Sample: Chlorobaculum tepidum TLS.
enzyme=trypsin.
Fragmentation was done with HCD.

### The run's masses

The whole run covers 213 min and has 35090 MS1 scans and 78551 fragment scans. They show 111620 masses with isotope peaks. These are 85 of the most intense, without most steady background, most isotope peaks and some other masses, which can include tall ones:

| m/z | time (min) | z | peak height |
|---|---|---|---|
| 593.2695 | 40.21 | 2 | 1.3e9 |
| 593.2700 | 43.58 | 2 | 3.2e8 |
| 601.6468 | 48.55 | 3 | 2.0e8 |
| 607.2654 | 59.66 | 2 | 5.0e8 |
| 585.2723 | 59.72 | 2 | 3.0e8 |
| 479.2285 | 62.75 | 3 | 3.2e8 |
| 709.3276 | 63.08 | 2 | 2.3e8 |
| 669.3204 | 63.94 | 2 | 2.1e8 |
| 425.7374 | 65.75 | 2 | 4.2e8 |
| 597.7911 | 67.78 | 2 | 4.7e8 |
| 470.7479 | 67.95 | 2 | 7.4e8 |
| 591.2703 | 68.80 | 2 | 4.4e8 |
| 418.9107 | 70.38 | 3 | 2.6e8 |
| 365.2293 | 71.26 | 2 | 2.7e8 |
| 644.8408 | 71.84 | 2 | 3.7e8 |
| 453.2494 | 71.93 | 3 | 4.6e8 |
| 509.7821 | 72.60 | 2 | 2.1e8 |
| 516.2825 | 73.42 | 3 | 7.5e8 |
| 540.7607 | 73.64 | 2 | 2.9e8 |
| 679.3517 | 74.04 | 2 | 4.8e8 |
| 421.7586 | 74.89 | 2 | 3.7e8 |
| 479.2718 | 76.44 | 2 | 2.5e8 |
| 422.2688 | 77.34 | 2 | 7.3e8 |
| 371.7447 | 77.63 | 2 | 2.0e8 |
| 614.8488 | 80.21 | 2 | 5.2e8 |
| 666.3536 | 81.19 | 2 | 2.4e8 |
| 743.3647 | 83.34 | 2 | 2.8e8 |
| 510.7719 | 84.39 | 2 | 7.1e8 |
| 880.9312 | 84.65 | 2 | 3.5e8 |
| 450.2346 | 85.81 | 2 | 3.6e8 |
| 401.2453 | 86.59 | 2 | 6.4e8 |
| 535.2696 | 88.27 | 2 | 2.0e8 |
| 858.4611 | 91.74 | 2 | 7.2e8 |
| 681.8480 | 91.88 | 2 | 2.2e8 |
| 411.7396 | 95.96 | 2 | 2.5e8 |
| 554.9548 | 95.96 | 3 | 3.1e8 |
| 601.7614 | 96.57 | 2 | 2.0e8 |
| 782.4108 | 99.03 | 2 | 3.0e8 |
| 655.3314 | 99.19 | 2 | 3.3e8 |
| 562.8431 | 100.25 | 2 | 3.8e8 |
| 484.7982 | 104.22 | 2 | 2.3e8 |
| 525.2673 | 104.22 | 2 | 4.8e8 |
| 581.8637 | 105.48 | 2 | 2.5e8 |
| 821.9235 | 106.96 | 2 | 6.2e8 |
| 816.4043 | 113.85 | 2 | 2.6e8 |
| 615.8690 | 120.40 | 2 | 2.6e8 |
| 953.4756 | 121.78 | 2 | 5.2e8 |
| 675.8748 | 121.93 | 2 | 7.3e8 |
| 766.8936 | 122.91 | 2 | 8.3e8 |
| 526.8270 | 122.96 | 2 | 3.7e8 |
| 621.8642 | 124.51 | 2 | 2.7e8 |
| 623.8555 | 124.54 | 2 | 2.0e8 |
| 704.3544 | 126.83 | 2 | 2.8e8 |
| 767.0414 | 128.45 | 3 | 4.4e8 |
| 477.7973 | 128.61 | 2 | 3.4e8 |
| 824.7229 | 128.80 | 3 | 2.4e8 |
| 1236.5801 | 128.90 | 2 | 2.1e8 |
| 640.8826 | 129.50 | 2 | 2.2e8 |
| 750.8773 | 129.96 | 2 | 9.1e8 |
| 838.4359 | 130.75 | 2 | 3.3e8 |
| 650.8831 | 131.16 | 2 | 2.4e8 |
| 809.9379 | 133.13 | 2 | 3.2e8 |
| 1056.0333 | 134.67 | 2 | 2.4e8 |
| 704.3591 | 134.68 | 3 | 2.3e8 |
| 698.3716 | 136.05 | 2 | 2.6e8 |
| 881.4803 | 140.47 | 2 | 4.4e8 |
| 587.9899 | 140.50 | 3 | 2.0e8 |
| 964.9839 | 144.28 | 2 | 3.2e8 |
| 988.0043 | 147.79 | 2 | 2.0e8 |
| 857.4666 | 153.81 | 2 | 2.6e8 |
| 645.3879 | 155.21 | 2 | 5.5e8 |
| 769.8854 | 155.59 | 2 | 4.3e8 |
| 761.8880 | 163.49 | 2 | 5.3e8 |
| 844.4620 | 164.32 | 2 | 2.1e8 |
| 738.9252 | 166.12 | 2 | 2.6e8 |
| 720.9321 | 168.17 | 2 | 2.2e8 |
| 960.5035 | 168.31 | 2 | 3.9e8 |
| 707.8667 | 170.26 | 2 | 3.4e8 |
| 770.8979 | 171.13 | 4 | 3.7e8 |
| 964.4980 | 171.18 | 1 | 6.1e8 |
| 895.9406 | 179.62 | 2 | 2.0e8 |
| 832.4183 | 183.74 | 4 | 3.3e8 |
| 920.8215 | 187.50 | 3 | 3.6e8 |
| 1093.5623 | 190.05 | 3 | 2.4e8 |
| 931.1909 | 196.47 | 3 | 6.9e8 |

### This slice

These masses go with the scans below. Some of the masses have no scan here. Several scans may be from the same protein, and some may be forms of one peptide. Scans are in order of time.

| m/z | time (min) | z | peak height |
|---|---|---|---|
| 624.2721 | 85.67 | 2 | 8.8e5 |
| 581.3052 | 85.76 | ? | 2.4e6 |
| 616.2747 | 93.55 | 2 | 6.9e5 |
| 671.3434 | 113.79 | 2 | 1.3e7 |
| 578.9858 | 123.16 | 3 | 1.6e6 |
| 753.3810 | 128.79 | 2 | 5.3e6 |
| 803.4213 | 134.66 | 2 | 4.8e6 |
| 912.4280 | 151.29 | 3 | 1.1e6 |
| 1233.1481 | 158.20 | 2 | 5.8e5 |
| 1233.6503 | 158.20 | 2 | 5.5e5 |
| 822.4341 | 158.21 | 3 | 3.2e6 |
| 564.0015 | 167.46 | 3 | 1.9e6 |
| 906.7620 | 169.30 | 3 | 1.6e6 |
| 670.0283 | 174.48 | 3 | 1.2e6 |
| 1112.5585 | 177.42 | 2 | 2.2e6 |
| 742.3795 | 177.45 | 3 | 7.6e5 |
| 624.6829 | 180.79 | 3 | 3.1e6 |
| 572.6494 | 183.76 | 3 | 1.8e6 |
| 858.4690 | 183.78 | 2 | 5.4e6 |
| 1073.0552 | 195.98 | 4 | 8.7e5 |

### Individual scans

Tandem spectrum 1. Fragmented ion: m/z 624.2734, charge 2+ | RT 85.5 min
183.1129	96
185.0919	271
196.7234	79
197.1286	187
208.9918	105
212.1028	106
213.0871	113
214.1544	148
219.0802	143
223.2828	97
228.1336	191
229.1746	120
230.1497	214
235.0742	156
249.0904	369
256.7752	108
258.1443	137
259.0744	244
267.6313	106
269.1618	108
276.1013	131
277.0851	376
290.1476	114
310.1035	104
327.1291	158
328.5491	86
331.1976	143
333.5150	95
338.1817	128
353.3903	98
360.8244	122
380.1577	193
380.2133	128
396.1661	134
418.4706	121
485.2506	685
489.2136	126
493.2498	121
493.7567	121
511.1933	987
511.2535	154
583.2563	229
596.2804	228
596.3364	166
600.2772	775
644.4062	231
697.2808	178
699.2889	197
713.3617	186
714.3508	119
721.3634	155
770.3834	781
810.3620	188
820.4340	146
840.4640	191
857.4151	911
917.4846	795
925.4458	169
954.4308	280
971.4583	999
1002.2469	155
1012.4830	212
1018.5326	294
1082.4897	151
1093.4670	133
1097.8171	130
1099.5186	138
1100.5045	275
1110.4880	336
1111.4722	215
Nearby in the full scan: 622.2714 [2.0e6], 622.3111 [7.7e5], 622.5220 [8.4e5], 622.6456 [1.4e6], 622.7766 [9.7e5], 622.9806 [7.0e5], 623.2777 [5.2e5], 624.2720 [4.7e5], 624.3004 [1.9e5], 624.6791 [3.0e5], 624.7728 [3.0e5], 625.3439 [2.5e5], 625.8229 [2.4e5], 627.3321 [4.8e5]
Plausible peptides:
#1 M[Oxidation]ENSGLDFYR, 0.99
From: Thymidylate kinase (tmk, Q8KCU7)
Identified fragments:
213.0871 b2-CH4SO
249.0904 a2
258.1443 int(SGL)
259.0744 b2-H2O
277.0851 b2
327.1291 b3-CH4SO
338.1817 y2
485.2506 y3
583.2563 y4-NH3
600.2772 y4
713.3617 y5
770.3834 y6
857.4151 y7
954.4308 y8-NH3
971.4583 y8
1082.4897 y9-H2O
1100.5045 y9

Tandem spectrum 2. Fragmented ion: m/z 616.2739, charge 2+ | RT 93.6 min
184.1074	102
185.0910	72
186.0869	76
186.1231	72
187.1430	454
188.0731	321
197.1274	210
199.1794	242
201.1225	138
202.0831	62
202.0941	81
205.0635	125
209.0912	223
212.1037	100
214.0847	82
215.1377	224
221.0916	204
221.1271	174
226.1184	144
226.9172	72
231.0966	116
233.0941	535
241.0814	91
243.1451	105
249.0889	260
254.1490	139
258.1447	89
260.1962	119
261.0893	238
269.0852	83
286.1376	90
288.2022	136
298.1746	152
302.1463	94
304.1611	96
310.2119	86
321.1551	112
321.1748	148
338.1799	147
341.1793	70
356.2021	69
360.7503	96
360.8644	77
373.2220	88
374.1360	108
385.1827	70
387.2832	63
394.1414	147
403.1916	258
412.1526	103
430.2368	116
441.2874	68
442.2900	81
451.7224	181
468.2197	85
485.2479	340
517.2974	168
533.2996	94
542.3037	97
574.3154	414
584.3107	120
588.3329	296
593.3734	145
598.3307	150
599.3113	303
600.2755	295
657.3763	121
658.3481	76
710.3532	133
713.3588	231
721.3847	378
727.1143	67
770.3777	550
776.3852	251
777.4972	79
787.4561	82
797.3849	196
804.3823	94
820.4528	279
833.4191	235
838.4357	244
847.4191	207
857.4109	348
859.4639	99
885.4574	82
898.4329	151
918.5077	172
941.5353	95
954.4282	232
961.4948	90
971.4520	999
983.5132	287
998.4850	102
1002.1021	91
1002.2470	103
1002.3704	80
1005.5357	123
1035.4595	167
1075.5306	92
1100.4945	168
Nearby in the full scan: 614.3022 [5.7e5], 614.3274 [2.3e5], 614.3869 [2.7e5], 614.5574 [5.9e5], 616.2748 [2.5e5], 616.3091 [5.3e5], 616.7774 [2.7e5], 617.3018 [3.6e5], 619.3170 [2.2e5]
Compared with scan 1, the neutral mass is about 16.00 Da lighter. Shared peaks include that scan's y2, y3, y4, y5, y6, y7, y8 and y9. Shifted by that mass: that scan's b2 to 261.0893.
Plausible peptides:
#1 MENSGLDFYR, 0.99
From: Thymidylate kinase (tmk, Q8KCU7)
Identified fragments:
233.0941 a2
258.1447 int(SGL)
261.0893 b2
286.1376 int(GLD)
321.1551 y2-NH3
338.1799 y2
468.2197 y3-NH3
485.2479 y3
600.2755 y4
713.3588 y5
770.3777 y6
857.4109 y7
954.4282 y8-NH3
971.4520 y8
1100.4945 y9
Another precursor seems to contribute: NKLTIEADIANETKER, 3+, precursor 615.66. Ions: b2 243.1451, y2 304.1611, y4 533.2996, y6 776.3852, y7 847.4191, b8 885.4574, y9 1075.5306

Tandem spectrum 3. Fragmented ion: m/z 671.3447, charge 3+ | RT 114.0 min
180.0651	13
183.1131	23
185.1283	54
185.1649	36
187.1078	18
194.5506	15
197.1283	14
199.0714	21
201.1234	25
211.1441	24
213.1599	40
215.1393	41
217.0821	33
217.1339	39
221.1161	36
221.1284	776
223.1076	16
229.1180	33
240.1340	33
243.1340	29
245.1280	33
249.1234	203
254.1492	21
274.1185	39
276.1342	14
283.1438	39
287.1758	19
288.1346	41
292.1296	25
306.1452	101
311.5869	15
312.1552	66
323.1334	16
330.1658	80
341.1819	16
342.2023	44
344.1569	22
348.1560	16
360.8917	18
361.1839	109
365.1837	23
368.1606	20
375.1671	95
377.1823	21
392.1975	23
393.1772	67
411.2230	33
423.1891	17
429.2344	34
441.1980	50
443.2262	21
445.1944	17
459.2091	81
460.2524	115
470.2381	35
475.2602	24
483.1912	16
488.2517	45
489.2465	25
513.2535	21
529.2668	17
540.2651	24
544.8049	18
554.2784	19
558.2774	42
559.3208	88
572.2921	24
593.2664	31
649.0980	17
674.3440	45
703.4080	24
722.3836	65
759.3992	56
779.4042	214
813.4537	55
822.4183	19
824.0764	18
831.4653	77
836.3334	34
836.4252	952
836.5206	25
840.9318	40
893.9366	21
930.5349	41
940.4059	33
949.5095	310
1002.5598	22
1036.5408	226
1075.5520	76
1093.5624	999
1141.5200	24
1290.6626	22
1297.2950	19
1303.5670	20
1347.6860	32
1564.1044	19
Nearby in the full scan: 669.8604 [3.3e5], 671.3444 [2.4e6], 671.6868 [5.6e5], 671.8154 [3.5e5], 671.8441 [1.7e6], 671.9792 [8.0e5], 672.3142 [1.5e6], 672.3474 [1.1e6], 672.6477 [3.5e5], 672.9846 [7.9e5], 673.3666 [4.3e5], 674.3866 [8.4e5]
Plausible peptides: no confident match
A peptide near this m/z would explain some peaks: TFGSLGGYVVGER, 2+, precursor 671.34. Ions: b2 249.1234, b3 306.1452, y3 361.1839, b4 393.1772, y4 460.2524, y5 559.3208, y6 722.3836, y7 779.4042, y8 836.4252, y9 949.5095, y10 1036.5408, y11 1093.5624

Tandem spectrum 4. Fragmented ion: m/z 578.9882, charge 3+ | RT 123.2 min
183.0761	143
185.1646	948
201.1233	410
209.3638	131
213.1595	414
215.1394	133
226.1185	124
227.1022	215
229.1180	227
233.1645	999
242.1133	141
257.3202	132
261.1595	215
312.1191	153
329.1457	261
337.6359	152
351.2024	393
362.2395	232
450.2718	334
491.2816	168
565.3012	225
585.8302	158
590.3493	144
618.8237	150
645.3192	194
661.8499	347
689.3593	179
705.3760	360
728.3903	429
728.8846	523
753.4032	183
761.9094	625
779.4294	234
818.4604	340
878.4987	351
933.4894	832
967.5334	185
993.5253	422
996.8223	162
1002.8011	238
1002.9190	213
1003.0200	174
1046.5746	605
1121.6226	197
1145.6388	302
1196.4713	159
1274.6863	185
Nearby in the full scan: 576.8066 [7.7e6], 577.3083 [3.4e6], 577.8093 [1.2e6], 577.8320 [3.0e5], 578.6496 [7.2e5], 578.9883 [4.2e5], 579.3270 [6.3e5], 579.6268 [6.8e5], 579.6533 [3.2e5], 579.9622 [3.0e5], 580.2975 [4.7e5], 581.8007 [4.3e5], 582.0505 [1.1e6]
Plausible peptides:
#1 FIQAEVLDIDVESKK with an M+1 precursor, 0.90
From: Sulfide-quinone reductase, putative (CT0876, Q8KE17)
Identified fragments:
233.1645 a2
261.1595 b2
329.1457 int(QAE)
362.2395 y3
491.2816 y4
590.3493 y5
705.3760 y6
728.3903 y13-H2O++
728.8846 y13-NH3++
818.4604 y7
933.4894 y8
1046.5746 y9
1145.6388 y10
1274.6863 y11
Another precursor seems to contribute: IVSISNKDVTIDVGFK, 3+, precursor 578.99. Ions: b2 213.1595, y3 351.2024, y4 450.2718, y5 565.3012, y7 779.4294, y8 878.4987, y9 993.5253, y10 1121.6226

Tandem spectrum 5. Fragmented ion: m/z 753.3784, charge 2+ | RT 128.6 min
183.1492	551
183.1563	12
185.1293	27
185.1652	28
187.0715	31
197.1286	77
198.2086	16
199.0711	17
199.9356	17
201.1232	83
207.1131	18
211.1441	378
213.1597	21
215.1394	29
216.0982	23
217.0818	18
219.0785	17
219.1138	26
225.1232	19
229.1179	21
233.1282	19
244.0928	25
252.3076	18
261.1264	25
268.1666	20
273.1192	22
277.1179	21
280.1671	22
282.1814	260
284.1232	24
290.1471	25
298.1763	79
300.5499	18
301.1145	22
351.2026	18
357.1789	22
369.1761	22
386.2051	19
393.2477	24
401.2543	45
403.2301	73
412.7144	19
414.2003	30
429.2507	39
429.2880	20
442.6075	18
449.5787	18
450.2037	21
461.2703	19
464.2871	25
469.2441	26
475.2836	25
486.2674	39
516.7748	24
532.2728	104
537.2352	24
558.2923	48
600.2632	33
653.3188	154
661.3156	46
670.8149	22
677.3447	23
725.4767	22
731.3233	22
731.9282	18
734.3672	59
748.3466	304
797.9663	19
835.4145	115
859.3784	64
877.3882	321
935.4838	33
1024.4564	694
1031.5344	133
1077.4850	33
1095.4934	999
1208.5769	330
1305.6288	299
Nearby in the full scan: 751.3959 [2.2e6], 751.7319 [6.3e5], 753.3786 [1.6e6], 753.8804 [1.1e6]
Plausible peptides:
#1 SLPLAFESEELDR, 0.99
From: Thymidylate kinase (tmk, Q8KCU7)
Identified fragments:
183.1492 int(LP-CO)
185.1293 int(LA)
199.0711 int(ES-H2O)
201.1232 b2
211.1441 int(LP)
217.0818 int(ES)
219.1138 int(AF)
229.1179 int(LD)
273.1192 y2-NH3
277.1179 int(FE)
280.1671 b3-H2O
282.1814 int(PLA)
290.1471 y2
298.1763 b3
386.2051 y3-NH3
393.2477 b4-H2O
403.2301 y3
429.2507 int(PLAF)
464.2871 b5-H2O
532.2728 y4
558.2923 int(PLAFE)
653.3188 y11++
661.3156 y5
731.3233 y6-NH3
748.3466 y6
859.3784 y7-H2O
877.3882 y7
1024.4564 y8
1077.4850 y9-H2O
1095.4934 y9
1208.5769 y10
1305.6288 y11

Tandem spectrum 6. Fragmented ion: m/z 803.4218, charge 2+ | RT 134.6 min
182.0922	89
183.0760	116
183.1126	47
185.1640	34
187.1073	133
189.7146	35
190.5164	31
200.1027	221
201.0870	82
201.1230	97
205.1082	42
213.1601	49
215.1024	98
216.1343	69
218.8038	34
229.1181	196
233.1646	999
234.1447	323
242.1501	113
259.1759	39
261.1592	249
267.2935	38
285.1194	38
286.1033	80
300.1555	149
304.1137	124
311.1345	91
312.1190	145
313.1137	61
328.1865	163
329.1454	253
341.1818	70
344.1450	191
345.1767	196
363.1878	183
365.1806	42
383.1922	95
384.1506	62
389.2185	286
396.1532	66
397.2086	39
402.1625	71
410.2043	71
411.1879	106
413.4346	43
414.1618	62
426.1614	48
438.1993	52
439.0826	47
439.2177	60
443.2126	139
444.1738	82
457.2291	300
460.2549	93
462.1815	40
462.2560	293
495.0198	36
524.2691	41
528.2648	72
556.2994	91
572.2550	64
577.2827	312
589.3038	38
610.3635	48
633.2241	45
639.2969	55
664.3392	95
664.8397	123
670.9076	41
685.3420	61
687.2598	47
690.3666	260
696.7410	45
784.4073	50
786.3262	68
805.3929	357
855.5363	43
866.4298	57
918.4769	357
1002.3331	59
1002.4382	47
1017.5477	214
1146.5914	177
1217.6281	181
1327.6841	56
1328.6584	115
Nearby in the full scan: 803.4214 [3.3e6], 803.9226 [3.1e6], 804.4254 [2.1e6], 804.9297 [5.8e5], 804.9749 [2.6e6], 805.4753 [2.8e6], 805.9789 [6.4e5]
Plausible peptides:
#1 FIQAEVLDIDVESK, 0.99
From: Sulfide-quinone reductase, putative (CT0876, Q8KE17)
Identified fragments:
183.0760 int(AE-H2O)
185.1640 int(VL-CO)
187.1073 int(DV-CO)
200.1027 int(QA)
201.0870 int(AE)
201.1230 int(EV-CO)
213.1601 int(VL)
215.1024 int(DV)
216.1343 y2-H2O
229.1181 int(EV)
233.1646 a2
234.1447 y2
242.1501 int(IQ)
261.1592 b2
300.1555 int(AEV)
311.1345 int(QAE-H2O)
328.1865 int(VLD)
329.1454 int(QAE)
344.1450 int(DID)
345.1767 y3-H2O
363.1878 y3
389.2185 b3
443.2126 int(DIDV)
457.2291 int(EVLD)
460.2549 b4
462.2560 y4
577.2827 y5
589.3038 b5
664.3392 y12-H2O++
664.8397 y12-H2O++ M+1
690.3666 y6
805.3929 y7
918.4769 y8
1017.5477 y9
1146.5914 y10
1217.6281 y11
1327.6841 y12-H2O
1328.6584 y12-NH3

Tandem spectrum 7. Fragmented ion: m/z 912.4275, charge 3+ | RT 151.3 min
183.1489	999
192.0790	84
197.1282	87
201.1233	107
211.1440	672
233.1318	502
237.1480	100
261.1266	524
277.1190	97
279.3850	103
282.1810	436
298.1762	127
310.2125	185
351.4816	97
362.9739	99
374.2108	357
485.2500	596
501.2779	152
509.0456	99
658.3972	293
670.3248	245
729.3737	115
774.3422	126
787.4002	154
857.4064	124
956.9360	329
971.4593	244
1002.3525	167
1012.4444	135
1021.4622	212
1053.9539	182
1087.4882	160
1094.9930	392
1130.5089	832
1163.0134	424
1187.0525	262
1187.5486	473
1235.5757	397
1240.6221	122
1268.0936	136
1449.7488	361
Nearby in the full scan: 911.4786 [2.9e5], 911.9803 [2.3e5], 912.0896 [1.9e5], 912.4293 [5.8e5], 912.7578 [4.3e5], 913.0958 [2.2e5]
Plausible peptides:
#1 SLPLAFESEELDRM[Oxidation]ENSGLDFYR with an M+1 precursor, 0.50
#2 SLPLAFESEELDRM[Oxidation]EN[Deamidated]SGLDFYR, 0.05
#3 anything else, 0.45
Deamidation and a 13C precursor both add about 1 Da.
From: Thymidylate kinase (tmk, Q8KCU7), if the peptide is right
Identified fragments, assuming the first:
201.1233 b2
298.1762 b3
485.2500 y3
971.4593 y8

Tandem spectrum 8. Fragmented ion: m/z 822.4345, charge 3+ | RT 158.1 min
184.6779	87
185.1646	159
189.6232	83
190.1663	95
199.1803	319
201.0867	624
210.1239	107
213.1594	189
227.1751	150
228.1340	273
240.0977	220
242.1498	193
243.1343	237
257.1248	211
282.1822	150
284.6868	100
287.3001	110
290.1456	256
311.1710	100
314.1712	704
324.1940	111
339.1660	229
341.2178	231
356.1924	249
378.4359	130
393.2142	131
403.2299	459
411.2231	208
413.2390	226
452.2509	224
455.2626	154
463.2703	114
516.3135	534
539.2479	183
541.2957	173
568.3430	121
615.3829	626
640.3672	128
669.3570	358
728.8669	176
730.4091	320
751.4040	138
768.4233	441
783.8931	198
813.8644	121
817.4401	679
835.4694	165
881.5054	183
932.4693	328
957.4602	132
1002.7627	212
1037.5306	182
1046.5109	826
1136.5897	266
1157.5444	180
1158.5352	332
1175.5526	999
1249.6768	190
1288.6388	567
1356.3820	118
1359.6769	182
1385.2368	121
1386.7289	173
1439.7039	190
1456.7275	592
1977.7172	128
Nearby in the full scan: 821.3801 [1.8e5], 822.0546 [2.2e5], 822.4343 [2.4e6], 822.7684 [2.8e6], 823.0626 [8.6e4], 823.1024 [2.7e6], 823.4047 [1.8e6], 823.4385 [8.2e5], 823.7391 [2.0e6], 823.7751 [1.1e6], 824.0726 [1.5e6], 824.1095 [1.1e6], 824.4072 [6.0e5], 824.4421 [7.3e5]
Plausible peptides:
#1 AELVQQVIQPALENDSDVILDR, 0.99
From: Thymidylate kinase (tmk, Q8KCU7)
Identified fragments:
185.1646 int(LV-CO)
199.1803 int(IL-CO)
201.0867 b2
213.1594 int(LV)
227.1751 int(IL)
228.1340 int(VQ)
242.1498 int(IQ)
243.1343 int(EL)
257.1248 int(QQ)
282.1822 int(PAL)
290.1456 y2
314.1712 b3
341.2178 int(LVQ)
356.1924 int(VQQ)
403.2299 y3
411.2231 int(PALE)
413.2390 b4
455.2626 int(VQQV)
516.3135 y4
541.2957 b5
615.3829 y5
669.3570 b6
728.8669 y13++
730.4091 y6
751.4040 b7-NH3
768.4233 b7
783.8931 y14-H2O++
817.4401 y7
881.5054 b8
932.4693 y8
1046.5109 y9
1157.5444 y10-H2O
1158.5352 y10-NH3
1175.5526 y10
1288.6388 y11
1359.6769 y12
1439.7039 y13-NH3
1456.7275 y13

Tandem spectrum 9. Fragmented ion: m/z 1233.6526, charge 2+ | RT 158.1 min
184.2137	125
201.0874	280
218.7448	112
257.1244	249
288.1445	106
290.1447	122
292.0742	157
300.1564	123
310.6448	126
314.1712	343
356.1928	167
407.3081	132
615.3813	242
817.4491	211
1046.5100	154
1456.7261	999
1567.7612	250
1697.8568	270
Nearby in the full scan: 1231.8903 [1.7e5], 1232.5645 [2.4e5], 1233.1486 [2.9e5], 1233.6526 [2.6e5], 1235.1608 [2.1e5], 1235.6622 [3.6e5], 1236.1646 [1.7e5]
Plausible peptides:
#1 AELVQQVIQPALENDSDVILDR with an M+1 precursor, 0.90
From: Thymidylate kinase (tmk, Q8KCU7)
Identified fragments:
201.0874 b2
257.1244 int(QQ)
290.1447 y2
314.1712 b3
356.1928 int(VQQ)
615.3813 y5
817.4491 y7
1046.5100 y9
1456.7261 y13
1567.7612 y14-NH3
1697.8568 y15

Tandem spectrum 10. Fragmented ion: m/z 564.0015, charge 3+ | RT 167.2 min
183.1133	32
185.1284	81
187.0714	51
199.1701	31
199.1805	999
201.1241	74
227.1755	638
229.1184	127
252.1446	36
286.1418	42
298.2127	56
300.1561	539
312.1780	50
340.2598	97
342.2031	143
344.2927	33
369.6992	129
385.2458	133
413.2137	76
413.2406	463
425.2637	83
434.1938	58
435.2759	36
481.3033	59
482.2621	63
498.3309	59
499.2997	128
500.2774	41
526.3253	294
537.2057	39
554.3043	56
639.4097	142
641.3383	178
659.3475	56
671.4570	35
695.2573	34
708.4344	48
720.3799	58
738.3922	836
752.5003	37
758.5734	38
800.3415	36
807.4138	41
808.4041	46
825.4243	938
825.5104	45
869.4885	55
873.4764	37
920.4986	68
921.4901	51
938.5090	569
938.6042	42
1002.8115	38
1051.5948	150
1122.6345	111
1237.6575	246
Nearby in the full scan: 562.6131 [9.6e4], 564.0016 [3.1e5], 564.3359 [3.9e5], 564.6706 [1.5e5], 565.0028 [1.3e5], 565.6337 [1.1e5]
Plausible peptides:
#1 IIIIDALLSPSEIHR, 0.99
From: Thymidylate kinase (tmk, Q8KCU7)
Identified fragments:
183.1133 int(LS-H2O)
185.1284 int(AL)
187.0714 int(DA)
199.1805 a2
201.1241 int(LS)
227.1755 b2
229.1184 int(ID)
298.2127 int(ALL)
300.1561 int(IDA)
312.1780 y2
340.2598 b3
342.2031 int(IID)
369.6992 y6++
385.2458 int(ALLS)
413.2137 y7++
413.2406 int(IIDA)
425.2637 y3
554.3043 y4
639.4097 b6
641.3383 y5
720.3799 y6-H2O
738.3922 y6
752.5003 b7
807.4138 y7-H2O
808.4041 y7-NH3
825.4243 y7
920.4986 y8-H2O
921.4901 y8-NH3
938.5090 y8
1051.5948 y9
1122.6345 y10
1237.6575 y11

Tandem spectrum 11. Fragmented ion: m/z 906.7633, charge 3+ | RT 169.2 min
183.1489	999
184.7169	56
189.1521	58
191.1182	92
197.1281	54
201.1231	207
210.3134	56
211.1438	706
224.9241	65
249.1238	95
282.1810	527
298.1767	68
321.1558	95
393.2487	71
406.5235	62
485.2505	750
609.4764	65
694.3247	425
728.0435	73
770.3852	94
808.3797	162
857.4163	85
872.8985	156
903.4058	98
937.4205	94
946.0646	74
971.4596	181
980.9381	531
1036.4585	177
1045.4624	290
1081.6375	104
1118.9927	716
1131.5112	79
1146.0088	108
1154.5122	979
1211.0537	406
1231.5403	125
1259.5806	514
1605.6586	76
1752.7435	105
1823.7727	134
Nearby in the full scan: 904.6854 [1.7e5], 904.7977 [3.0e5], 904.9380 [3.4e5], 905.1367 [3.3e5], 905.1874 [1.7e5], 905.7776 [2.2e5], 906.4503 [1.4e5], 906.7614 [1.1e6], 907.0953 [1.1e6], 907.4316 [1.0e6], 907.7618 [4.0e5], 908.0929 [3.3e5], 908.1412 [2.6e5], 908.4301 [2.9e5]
Relative to scan 5, this peptide measures about 1212.53 Da heavier. Recurring here: that scan's b2 and b3. Moved by the same mass, divided by the ion's charge: that scan's y11++ to 1259.5806 (y21++ here).
Plausible peptides:
#1 SLPLAFESEELDRMENSGLDFYR, 0.99
From: Thymidylate kinase (tmk, Q8KCU7)
Identified fragments:
183.1489 int(LP-CO)
201.1231 b2
211.1438 int(LP)
282.1810 int(PLA)
298.1767 b3
321.1558 y2-NH3
393.2487 b4-H2O
485.2505 y3
694.3247 y11++
770.3852 y6
808.3797 y13++
857.4163 y7
872.8985 y14++
937.4205 y15++
971.4596 y8
980.9381 y16++
1036.4585 y17-H2O++
1045.4624 y17++
1118.9927 y18++
1146.0088 y19-NH3++
1154.5122 y19++
1211.0537 y20++
1231.5403 y10
1259.5806 y21++

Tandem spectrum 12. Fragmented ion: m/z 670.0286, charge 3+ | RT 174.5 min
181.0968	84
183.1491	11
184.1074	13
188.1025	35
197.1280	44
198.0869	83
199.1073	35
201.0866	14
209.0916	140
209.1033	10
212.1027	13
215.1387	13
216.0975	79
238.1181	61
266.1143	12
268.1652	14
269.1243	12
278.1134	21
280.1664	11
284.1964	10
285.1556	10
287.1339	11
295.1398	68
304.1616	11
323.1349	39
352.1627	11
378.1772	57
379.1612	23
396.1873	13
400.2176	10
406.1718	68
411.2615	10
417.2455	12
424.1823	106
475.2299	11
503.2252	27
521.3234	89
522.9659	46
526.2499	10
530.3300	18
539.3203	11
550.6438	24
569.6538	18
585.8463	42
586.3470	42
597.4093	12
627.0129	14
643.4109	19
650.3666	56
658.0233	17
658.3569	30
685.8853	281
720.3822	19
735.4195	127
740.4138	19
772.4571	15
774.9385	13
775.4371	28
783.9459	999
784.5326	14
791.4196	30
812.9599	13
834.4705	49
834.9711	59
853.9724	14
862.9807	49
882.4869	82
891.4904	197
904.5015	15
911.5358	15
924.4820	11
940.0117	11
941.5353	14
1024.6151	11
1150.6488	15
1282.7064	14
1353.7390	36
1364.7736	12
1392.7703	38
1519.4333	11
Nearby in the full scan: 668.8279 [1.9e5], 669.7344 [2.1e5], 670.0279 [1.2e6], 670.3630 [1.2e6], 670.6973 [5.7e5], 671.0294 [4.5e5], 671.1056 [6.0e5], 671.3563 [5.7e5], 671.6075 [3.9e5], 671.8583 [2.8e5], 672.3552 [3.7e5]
Plausible peptides:
#1 EPGGTPVAEEIRELLLER, 0.99
From: Thymidylate kinase (tmk, Q8KCU7)
Identified fragments:
197.1280 int(PV)
198.0869 int(GGT-H2O)
199.1073 a2
201.0866 int(AE)
209.0916 b2-H2O
212.1027 int(PGG)
216.0975 int(GGT)
266.1143 b3-H2O
268.1652 int(PVA)
287.1339 y2-NH3
304.1616 y2
323.1349 b4-H2O
400.2176 y3-NH3
417.2455 y3
424.1823 b5-H2O
521.3234 y8++
526.2499 int(PVAEE)
530.3300 y4
585.8463 y9++
586.3470 y9++ M+1
627.0129 y17+++
643.4109 y5
650.3666 y10++
685.8853 y11++
735.4195 y12++
772.4571 y6
774.9385 y13-H2O++
775.4371 y13-NH3++
783.9459 y13++
834.4705 y14++
834.9711 y14++ M+1
853.9724 y15-H2O++
862.9807 y15++
882.4869 y16-H2O++
891.4904 y16++
911.5358 y7-NH3
940.0117 y17++
1024.6151 y8-NH3
1282.7064 y10-NH3
1353.7390 y11-NH3

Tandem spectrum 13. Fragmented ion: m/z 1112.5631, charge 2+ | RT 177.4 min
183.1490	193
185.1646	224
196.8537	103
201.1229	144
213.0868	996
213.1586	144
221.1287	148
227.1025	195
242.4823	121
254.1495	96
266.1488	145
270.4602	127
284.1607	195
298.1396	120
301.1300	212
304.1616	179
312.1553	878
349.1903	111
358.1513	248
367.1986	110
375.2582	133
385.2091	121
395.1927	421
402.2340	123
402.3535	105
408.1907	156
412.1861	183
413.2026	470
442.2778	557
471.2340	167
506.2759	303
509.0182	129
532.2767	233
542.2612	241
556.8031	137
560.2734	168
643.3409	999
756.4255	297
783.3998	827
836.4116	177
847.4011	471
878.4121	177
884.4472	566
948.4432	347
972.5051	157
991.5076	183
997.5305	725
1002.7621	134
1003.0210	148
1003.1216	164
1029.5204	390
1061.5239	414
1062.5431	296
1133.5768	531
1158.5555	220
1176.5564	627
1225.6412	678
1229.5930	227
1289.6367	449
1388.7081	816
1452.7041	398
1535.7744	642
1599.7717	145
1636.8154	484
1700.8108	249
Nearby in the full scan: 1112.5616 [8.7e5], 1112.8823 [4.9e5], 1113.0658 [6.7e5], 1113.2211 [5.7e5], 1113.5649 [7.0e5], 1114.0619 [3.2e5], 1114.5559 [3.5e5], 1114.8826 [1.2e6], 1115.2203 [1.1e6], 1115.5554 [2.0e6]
Plausible peptides:
#1 LVPDVTFYLDLTPEDALM[Oxidation]R, 0.99
From: Thymidylate kinase (tmk, Q8KCU7)
Identified fragments:
185.1646 a2
213.1586 b2
442.2778 y4-CH4SO
506.2759 y4
783.3998 y7-CH4SO
847.4011 y7
884.4472 y8-CH4SO
948.4432 y8
997.5305 y9-CH4SO
1061.5239 y9
1158.5555 y10-H2O
1176.5564 y10
1225.6412 y11-CH4SO
1289.6367 y11
1388.7081 y12-CH4SO
1452.7041 y12
1535.7744 y13-CH4SO
1599.7717 y13
1636.8154 y14-CH4SO
1700.8108 y14

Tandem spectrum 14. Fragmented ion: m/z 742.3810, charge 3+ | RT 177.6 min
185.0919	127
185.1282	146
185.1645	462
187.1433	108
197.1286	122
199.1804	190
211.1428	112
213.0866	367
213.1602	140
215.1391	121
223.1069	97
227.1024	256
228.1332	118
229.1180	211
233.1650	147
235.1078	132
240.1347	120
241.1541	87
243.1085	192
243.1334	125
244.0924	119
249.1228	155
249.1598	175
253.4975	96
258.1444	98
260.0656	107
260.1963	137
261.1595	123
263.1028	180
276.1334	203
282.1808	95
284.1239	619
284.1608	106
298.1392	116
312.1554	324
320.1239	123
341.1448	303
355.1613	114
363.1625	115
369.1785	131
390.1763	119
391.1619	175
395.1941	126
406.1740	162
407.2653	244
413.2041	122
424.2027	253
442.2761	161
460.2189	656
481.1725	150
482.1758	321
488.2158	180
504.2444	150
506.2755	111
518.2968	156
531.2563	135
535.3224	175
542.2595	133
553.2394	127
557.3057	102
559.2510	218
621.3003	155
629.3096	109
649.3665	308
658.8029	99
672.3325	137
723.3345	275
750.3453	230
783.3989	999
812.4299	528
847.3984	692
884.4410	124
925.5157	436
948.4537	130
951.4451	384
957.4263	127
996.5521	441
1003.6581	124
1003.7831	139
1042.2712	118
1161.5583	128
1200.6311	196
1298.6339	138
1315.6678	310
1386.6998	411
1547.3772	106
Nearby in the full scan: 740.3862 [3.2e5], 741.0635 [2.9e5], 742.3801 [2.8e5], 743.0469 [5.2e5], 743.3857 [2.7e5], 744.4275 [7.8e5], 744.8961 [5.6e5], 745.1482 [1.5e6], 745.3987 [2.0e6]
Plausible peptides:
#1 LVPDVTFYLDLTPEDALM[Oxidation]R with an M+1 precursor, 0.90
From: Thymidylate kinase (tmk, Q8KCU7)
Identified fragments:
185.1645 a2
213.1602 b2
424.2027 y7++
442.2761 y4-CH4SO
506.2755 y4
557.3057 y5-CH4SO
621.3003 y5
750.3453 y6
783.3989 y7-CH4SO
847.3984 y7
948.4537 y8

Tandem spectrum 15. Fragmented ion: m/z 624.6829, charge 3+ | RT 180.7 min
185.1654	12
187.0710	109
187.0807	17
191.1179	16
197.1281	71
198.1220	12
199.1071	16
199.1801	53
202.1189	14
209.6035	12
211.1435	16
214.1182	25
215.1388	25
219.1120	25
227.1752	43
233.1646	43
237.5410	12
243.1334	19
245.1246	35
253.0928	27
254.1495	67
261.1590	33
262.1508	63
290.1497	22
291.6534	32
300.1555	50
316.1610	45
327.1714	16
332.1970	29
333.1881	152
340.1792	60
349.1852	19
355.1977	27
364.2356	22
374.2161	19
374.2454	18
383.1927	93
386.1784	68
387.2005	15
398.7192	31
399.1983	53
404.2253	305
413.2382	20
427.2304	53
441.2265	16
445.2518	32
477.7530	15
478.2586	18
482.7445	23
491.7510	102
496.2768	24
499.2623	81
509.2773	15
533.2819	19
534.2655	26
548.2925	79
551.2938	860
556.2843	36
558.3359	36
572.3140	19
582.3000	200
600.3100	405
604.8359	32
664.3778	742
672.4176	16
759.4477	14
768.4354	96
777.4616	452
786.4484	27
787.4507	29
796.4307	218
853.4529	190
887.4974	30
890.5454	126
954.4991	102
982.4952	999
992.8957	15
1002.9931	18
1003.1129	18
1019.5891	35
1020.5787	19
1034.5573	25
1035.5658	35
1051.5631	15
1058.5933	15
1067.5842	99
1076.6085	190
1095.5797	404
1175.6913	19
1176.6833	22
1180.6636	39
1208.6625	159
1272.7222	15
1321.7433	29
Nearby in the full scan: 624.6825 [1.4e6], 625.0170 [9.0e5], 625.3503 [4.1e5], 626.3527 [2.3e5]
Plausible peptides:
#1 RNDITPVGELLLFAASR, 0.99
From: Thymidylate kinase (tmk, Q8KCU7)
Identified fragments:
187.0710 int(GE)
191.1179 int(FA-CO)
197.1281 int(PV)
199.1071 int(TP)
199.1801 int(LL-CO)
215.1388 int(IT)
219.1120 int(FA)
227.1752 int(LL)
233.1646 int(LF-CO)
243.1334 int(EL)
245.1246 y2-NH3
254.1495 int(PVG)
261.1590 int(LF)
262.1508 y2
290.1497 int(FAA)
291.6534 b5-H2O++
300.1555 int(GEL)
316.1610 y3-NH3
332.1970 int(LFA)
333.1881 y3
340.1792 b6-H2O++
349.1852 b6++
355.1977 int(TPVG)
374.2454 int(LLF)
383.1927 int(PVGE)
386.1784 b3
387.2005 y4-NH3
398.7192 b7++
404.2253 y4
413.2382 int(GELL)
427.2304 b8++
482.7445 b9-H2O++
491.7510 b9++
496.2768 int(PVGEL)
499.2623 b4
533.2819 y5-H2O
534.2655 y5-NH3
548.2925 b10++
551.2938 y5
572.3140 a5
582.3000 b5-H2O
600.3100 b5
604.8359 b11++
664.3778 y6
759.4477 y7-H2O
768.4354 a7
777.4616 y7
796.4307 b7
853.4529 b8
890.5454 y8
954.4991 a9
982.4952 b9
1019.5891 y9
1058.5933 y10-H2O
1067.5842 a10
1076.6085 y10
1095.5797 b10
1180.6636 a11
1208.6625 b11
1272.7222 y12
1321.7433 b12

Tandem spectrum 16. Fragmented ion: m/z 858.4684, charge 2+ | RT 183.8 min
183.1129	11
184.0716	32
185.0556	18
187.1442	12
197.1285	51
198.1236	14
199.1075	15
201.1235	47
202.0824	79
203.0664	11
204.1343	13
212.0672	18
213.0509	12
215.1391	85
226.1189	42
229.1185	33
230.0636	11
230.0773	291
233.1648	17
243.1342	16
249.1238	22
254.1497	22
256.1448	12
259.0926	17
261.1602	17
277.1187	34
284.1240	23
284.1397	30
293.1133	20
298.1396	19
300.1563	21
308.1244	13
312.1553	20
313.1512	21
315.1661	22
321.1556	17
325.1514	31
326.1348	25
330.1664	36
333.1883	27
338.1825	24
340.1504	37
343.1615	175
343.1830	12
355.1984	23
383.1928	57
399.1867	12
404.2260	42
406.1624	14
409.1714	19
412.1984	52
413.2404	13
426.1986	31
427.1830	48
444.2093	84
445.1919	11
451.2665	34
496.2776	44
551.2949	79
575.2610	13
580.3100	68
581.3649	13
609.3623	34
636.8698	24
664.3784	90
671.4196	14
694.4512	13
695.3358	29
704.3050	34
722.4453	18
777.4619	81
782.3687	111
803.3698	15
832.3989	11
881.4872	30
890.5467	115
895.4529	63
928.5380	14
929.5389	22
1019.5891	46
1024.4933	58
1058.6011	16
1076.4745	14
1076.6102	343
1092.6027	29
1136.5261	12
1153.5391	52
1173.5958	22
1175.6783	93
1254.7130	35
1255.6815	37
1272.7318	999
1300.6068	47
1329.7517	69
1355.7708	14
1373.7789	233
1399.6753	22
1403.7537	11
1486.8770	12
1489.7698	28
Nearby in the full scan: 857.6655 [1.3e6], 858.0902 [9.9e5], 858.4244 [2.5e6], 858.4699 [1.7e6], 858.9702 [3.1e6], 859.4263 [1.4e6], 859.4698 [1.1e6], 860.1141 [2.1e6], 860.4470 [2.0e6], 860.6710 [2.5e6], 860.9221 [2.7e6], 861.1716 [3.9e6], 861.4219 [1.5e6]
Against scan 15, the neutral mass is about 156.10 Da lighter. Shared peaks include scan 15's y4, y5, y6, y7, y8, y9, y10 and y12. Shifted by that mass: that scan's b3 to 230.0773 (b2 here), b4 to 343.1615 (b3 here), b5 to 444.2093 (b4 here).
Plausible peptides:
#1 NDITPVGELLLFAASR, 0.99
From: Thymidylate kinase (tmk, Q8KCU7)
Identified fragments:
187.1442 int(IT-CO)
197.1285 int(PV)
199.1075 int(TP)
202.0824 a2
212.0672 b2-H2O
213.0509 b2-NH3
215.1391 int(IT)
230.0773 b2
233.1648 int(LF-CO)
243.1342 int(EL)
254.1497 int(PVG)
261.1602 int(LF)
300.1563 int(GEL)
312.1553 int(DIT-H2O)
315.1661 a3
325.1514 b3-H2O
326.1348 b3-NH3
330.1664 int(DIT)
333.1883 y3
343.1615 b3
355.1984 int(TPVG)
383.1928 int(PVGE)
404.2260 y4
413.2404 int(GELL)
426.1986 b4-H2O
427.1830 b4-NH3
444.2093 b4
496.2776 int(PVGEL)
551.2949 y5
609.3623 int(PVGELL)
636.8698 y12++
664.3784 y6
777.4619 y7
890.5467 y8
1019.5891 y9
1058.6011 y10-H2O
1076.6102 y10
1175.6783 y11
1254.7130 y12-H2O
1272.7318 y12
1355.7708 y13-H2O
1373.7789 y13
1486.8770 y14
Another precursor seems to contribute: IDLKPWQYEVFEEISDELYR, 3+, precursor 858.09. Ions: b2 229.1185, y2 338.1825, y3 451.2665, y4 580.3100, y5 695.3358, y6 782.3687, b7 881.4872, y7 895.4529, y8 1024.4933, y9 1153.5391, b9 1173.5958, y10 1300.6068, y11 1399.6753

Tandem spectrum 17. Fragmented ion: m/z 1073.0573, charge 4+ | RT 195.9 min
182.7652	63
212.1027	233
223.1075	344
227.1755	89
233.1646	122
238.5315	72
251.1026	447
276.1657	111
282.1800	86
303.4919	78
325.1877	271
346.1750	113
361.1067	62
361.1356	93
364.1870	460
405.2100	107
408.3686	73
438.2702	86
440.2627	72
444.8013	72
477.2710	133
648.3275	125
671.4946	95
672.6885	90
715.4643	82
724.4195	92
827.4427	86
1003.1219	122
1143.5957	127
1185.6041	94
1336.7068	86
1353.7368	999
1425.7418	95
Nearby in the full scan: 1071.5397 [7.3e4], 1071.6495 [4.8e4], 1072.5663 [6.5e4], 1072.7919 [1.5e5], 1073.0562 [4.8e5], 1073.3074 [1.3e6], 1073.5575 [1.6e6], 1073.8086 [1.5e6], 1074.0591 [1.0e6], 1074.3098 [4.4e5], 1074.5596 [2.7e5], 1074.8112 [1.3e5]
Plausible peptides:
#1 SYLLFIPNILM[Oxidation]EILENKNPDSSM[Oxidation]QLPLAPVLDKDETR, 0.90
From: Sulfide-quinone reductase, putative (CT0876, Q8KE17)
Identified fragments:
212.1027 int(PN)
223.1075 a2
227.1755 int(LL)
251.1026 b2
276.1657 y2
282.1800 int(PLA)
325.1877 int(IPN)
346.1750 b3-H2O
364.1870 b3
405.2100 y3
438.2702 int(IPNI)
477.2710 b4
648.3275 y5
1143.5957 y10
1185.6041 y21++
1336.7068 y12-NH3
1353.7368 y12

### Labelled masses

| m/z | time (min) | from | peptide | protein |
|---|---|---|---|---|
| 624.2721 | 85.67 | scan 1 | M[Oxidation]ENSGLDFYR | tmk |
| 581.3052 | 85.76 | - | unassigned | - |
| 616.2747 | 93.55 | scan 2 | MENSGLDFYR | tmk |
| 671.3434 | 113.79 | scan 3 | unassigned | - |
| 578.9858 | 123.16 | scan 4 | FIQAEVLDIDVESKK with an M+1 precursor | Sulfide-quinone reductase, putative (Q8KE17) |
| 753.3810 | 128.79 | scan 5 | SLPLAFESEELDR | tmk |
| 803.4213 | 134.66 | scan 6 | FIQAEVLDIDVESK | Sulfide-quinone reductase, putative (Q8KE17) |
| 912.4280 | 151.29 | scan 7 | SLPLAFESEELDRM[Oxidation]ENSGLDFYR with an M+1 precursor (uncertain) | tmk, if the peptide is right |
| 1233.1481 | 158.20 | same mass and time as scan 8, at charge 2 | AELVQQVIQPALENDSDVILDR | tmk |
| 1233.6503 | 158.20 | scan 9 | AELVQQVIQPALENDSDVILDR with an M+1 precursor | tmk |
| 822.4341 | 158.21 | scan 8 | AELVQQVIQPALENDSDVILDR | tmk |
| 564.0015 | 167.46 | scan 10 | IIIIDALLSPSEIHR | tmk |
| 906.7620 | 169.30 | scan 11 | SLPLAFESEELDRMENSGLDFYR | tmk |
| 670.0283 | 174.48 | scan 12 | EPGGTPVAEEIRELLLER | tmk |
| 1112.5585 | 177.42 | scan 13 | LVPDVTFYLDLTPEDALM[Oxidation]R | tmk |
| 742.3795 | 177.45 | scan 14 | LVPDVTFYLDLTPEDALM[Oxidation]R with an M+1 precursor | tmk |
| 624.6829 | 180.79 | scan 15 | RNDITPVGELLLFAASR | tmk |
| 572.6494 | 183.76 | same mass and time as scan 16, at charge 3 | NDITPVGELLLFAASR | tmk |
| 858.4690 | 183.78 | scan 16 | NDITPVGELLLFAASR | tmk |
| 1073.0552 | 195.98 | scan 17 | SYLLFIPNILM[Oxidation]EILENKNPDSSM[Oxidation]QLPLAPVLDKDETR | Sulfide-quinone reductase, putative (Q8KE17) |

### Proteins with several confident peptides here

- Scans 1, 2, 5, 8, 9, 10, 11, 12, 13, 14, 15 and 16: 9 peptides of Thymidylate kinase (tmk, Q8KCU7). These scans cover residues 36-92, 123-141, 147-169 and 186-200 of its 214 residues. Scan 7 may belong here too.
- Scans 4, 6 and 17: 3 peptides of Sulfide-quinone reductase, putative (CT0876, Q8KE17). These scans cover residues 41-92 of its 425 residues.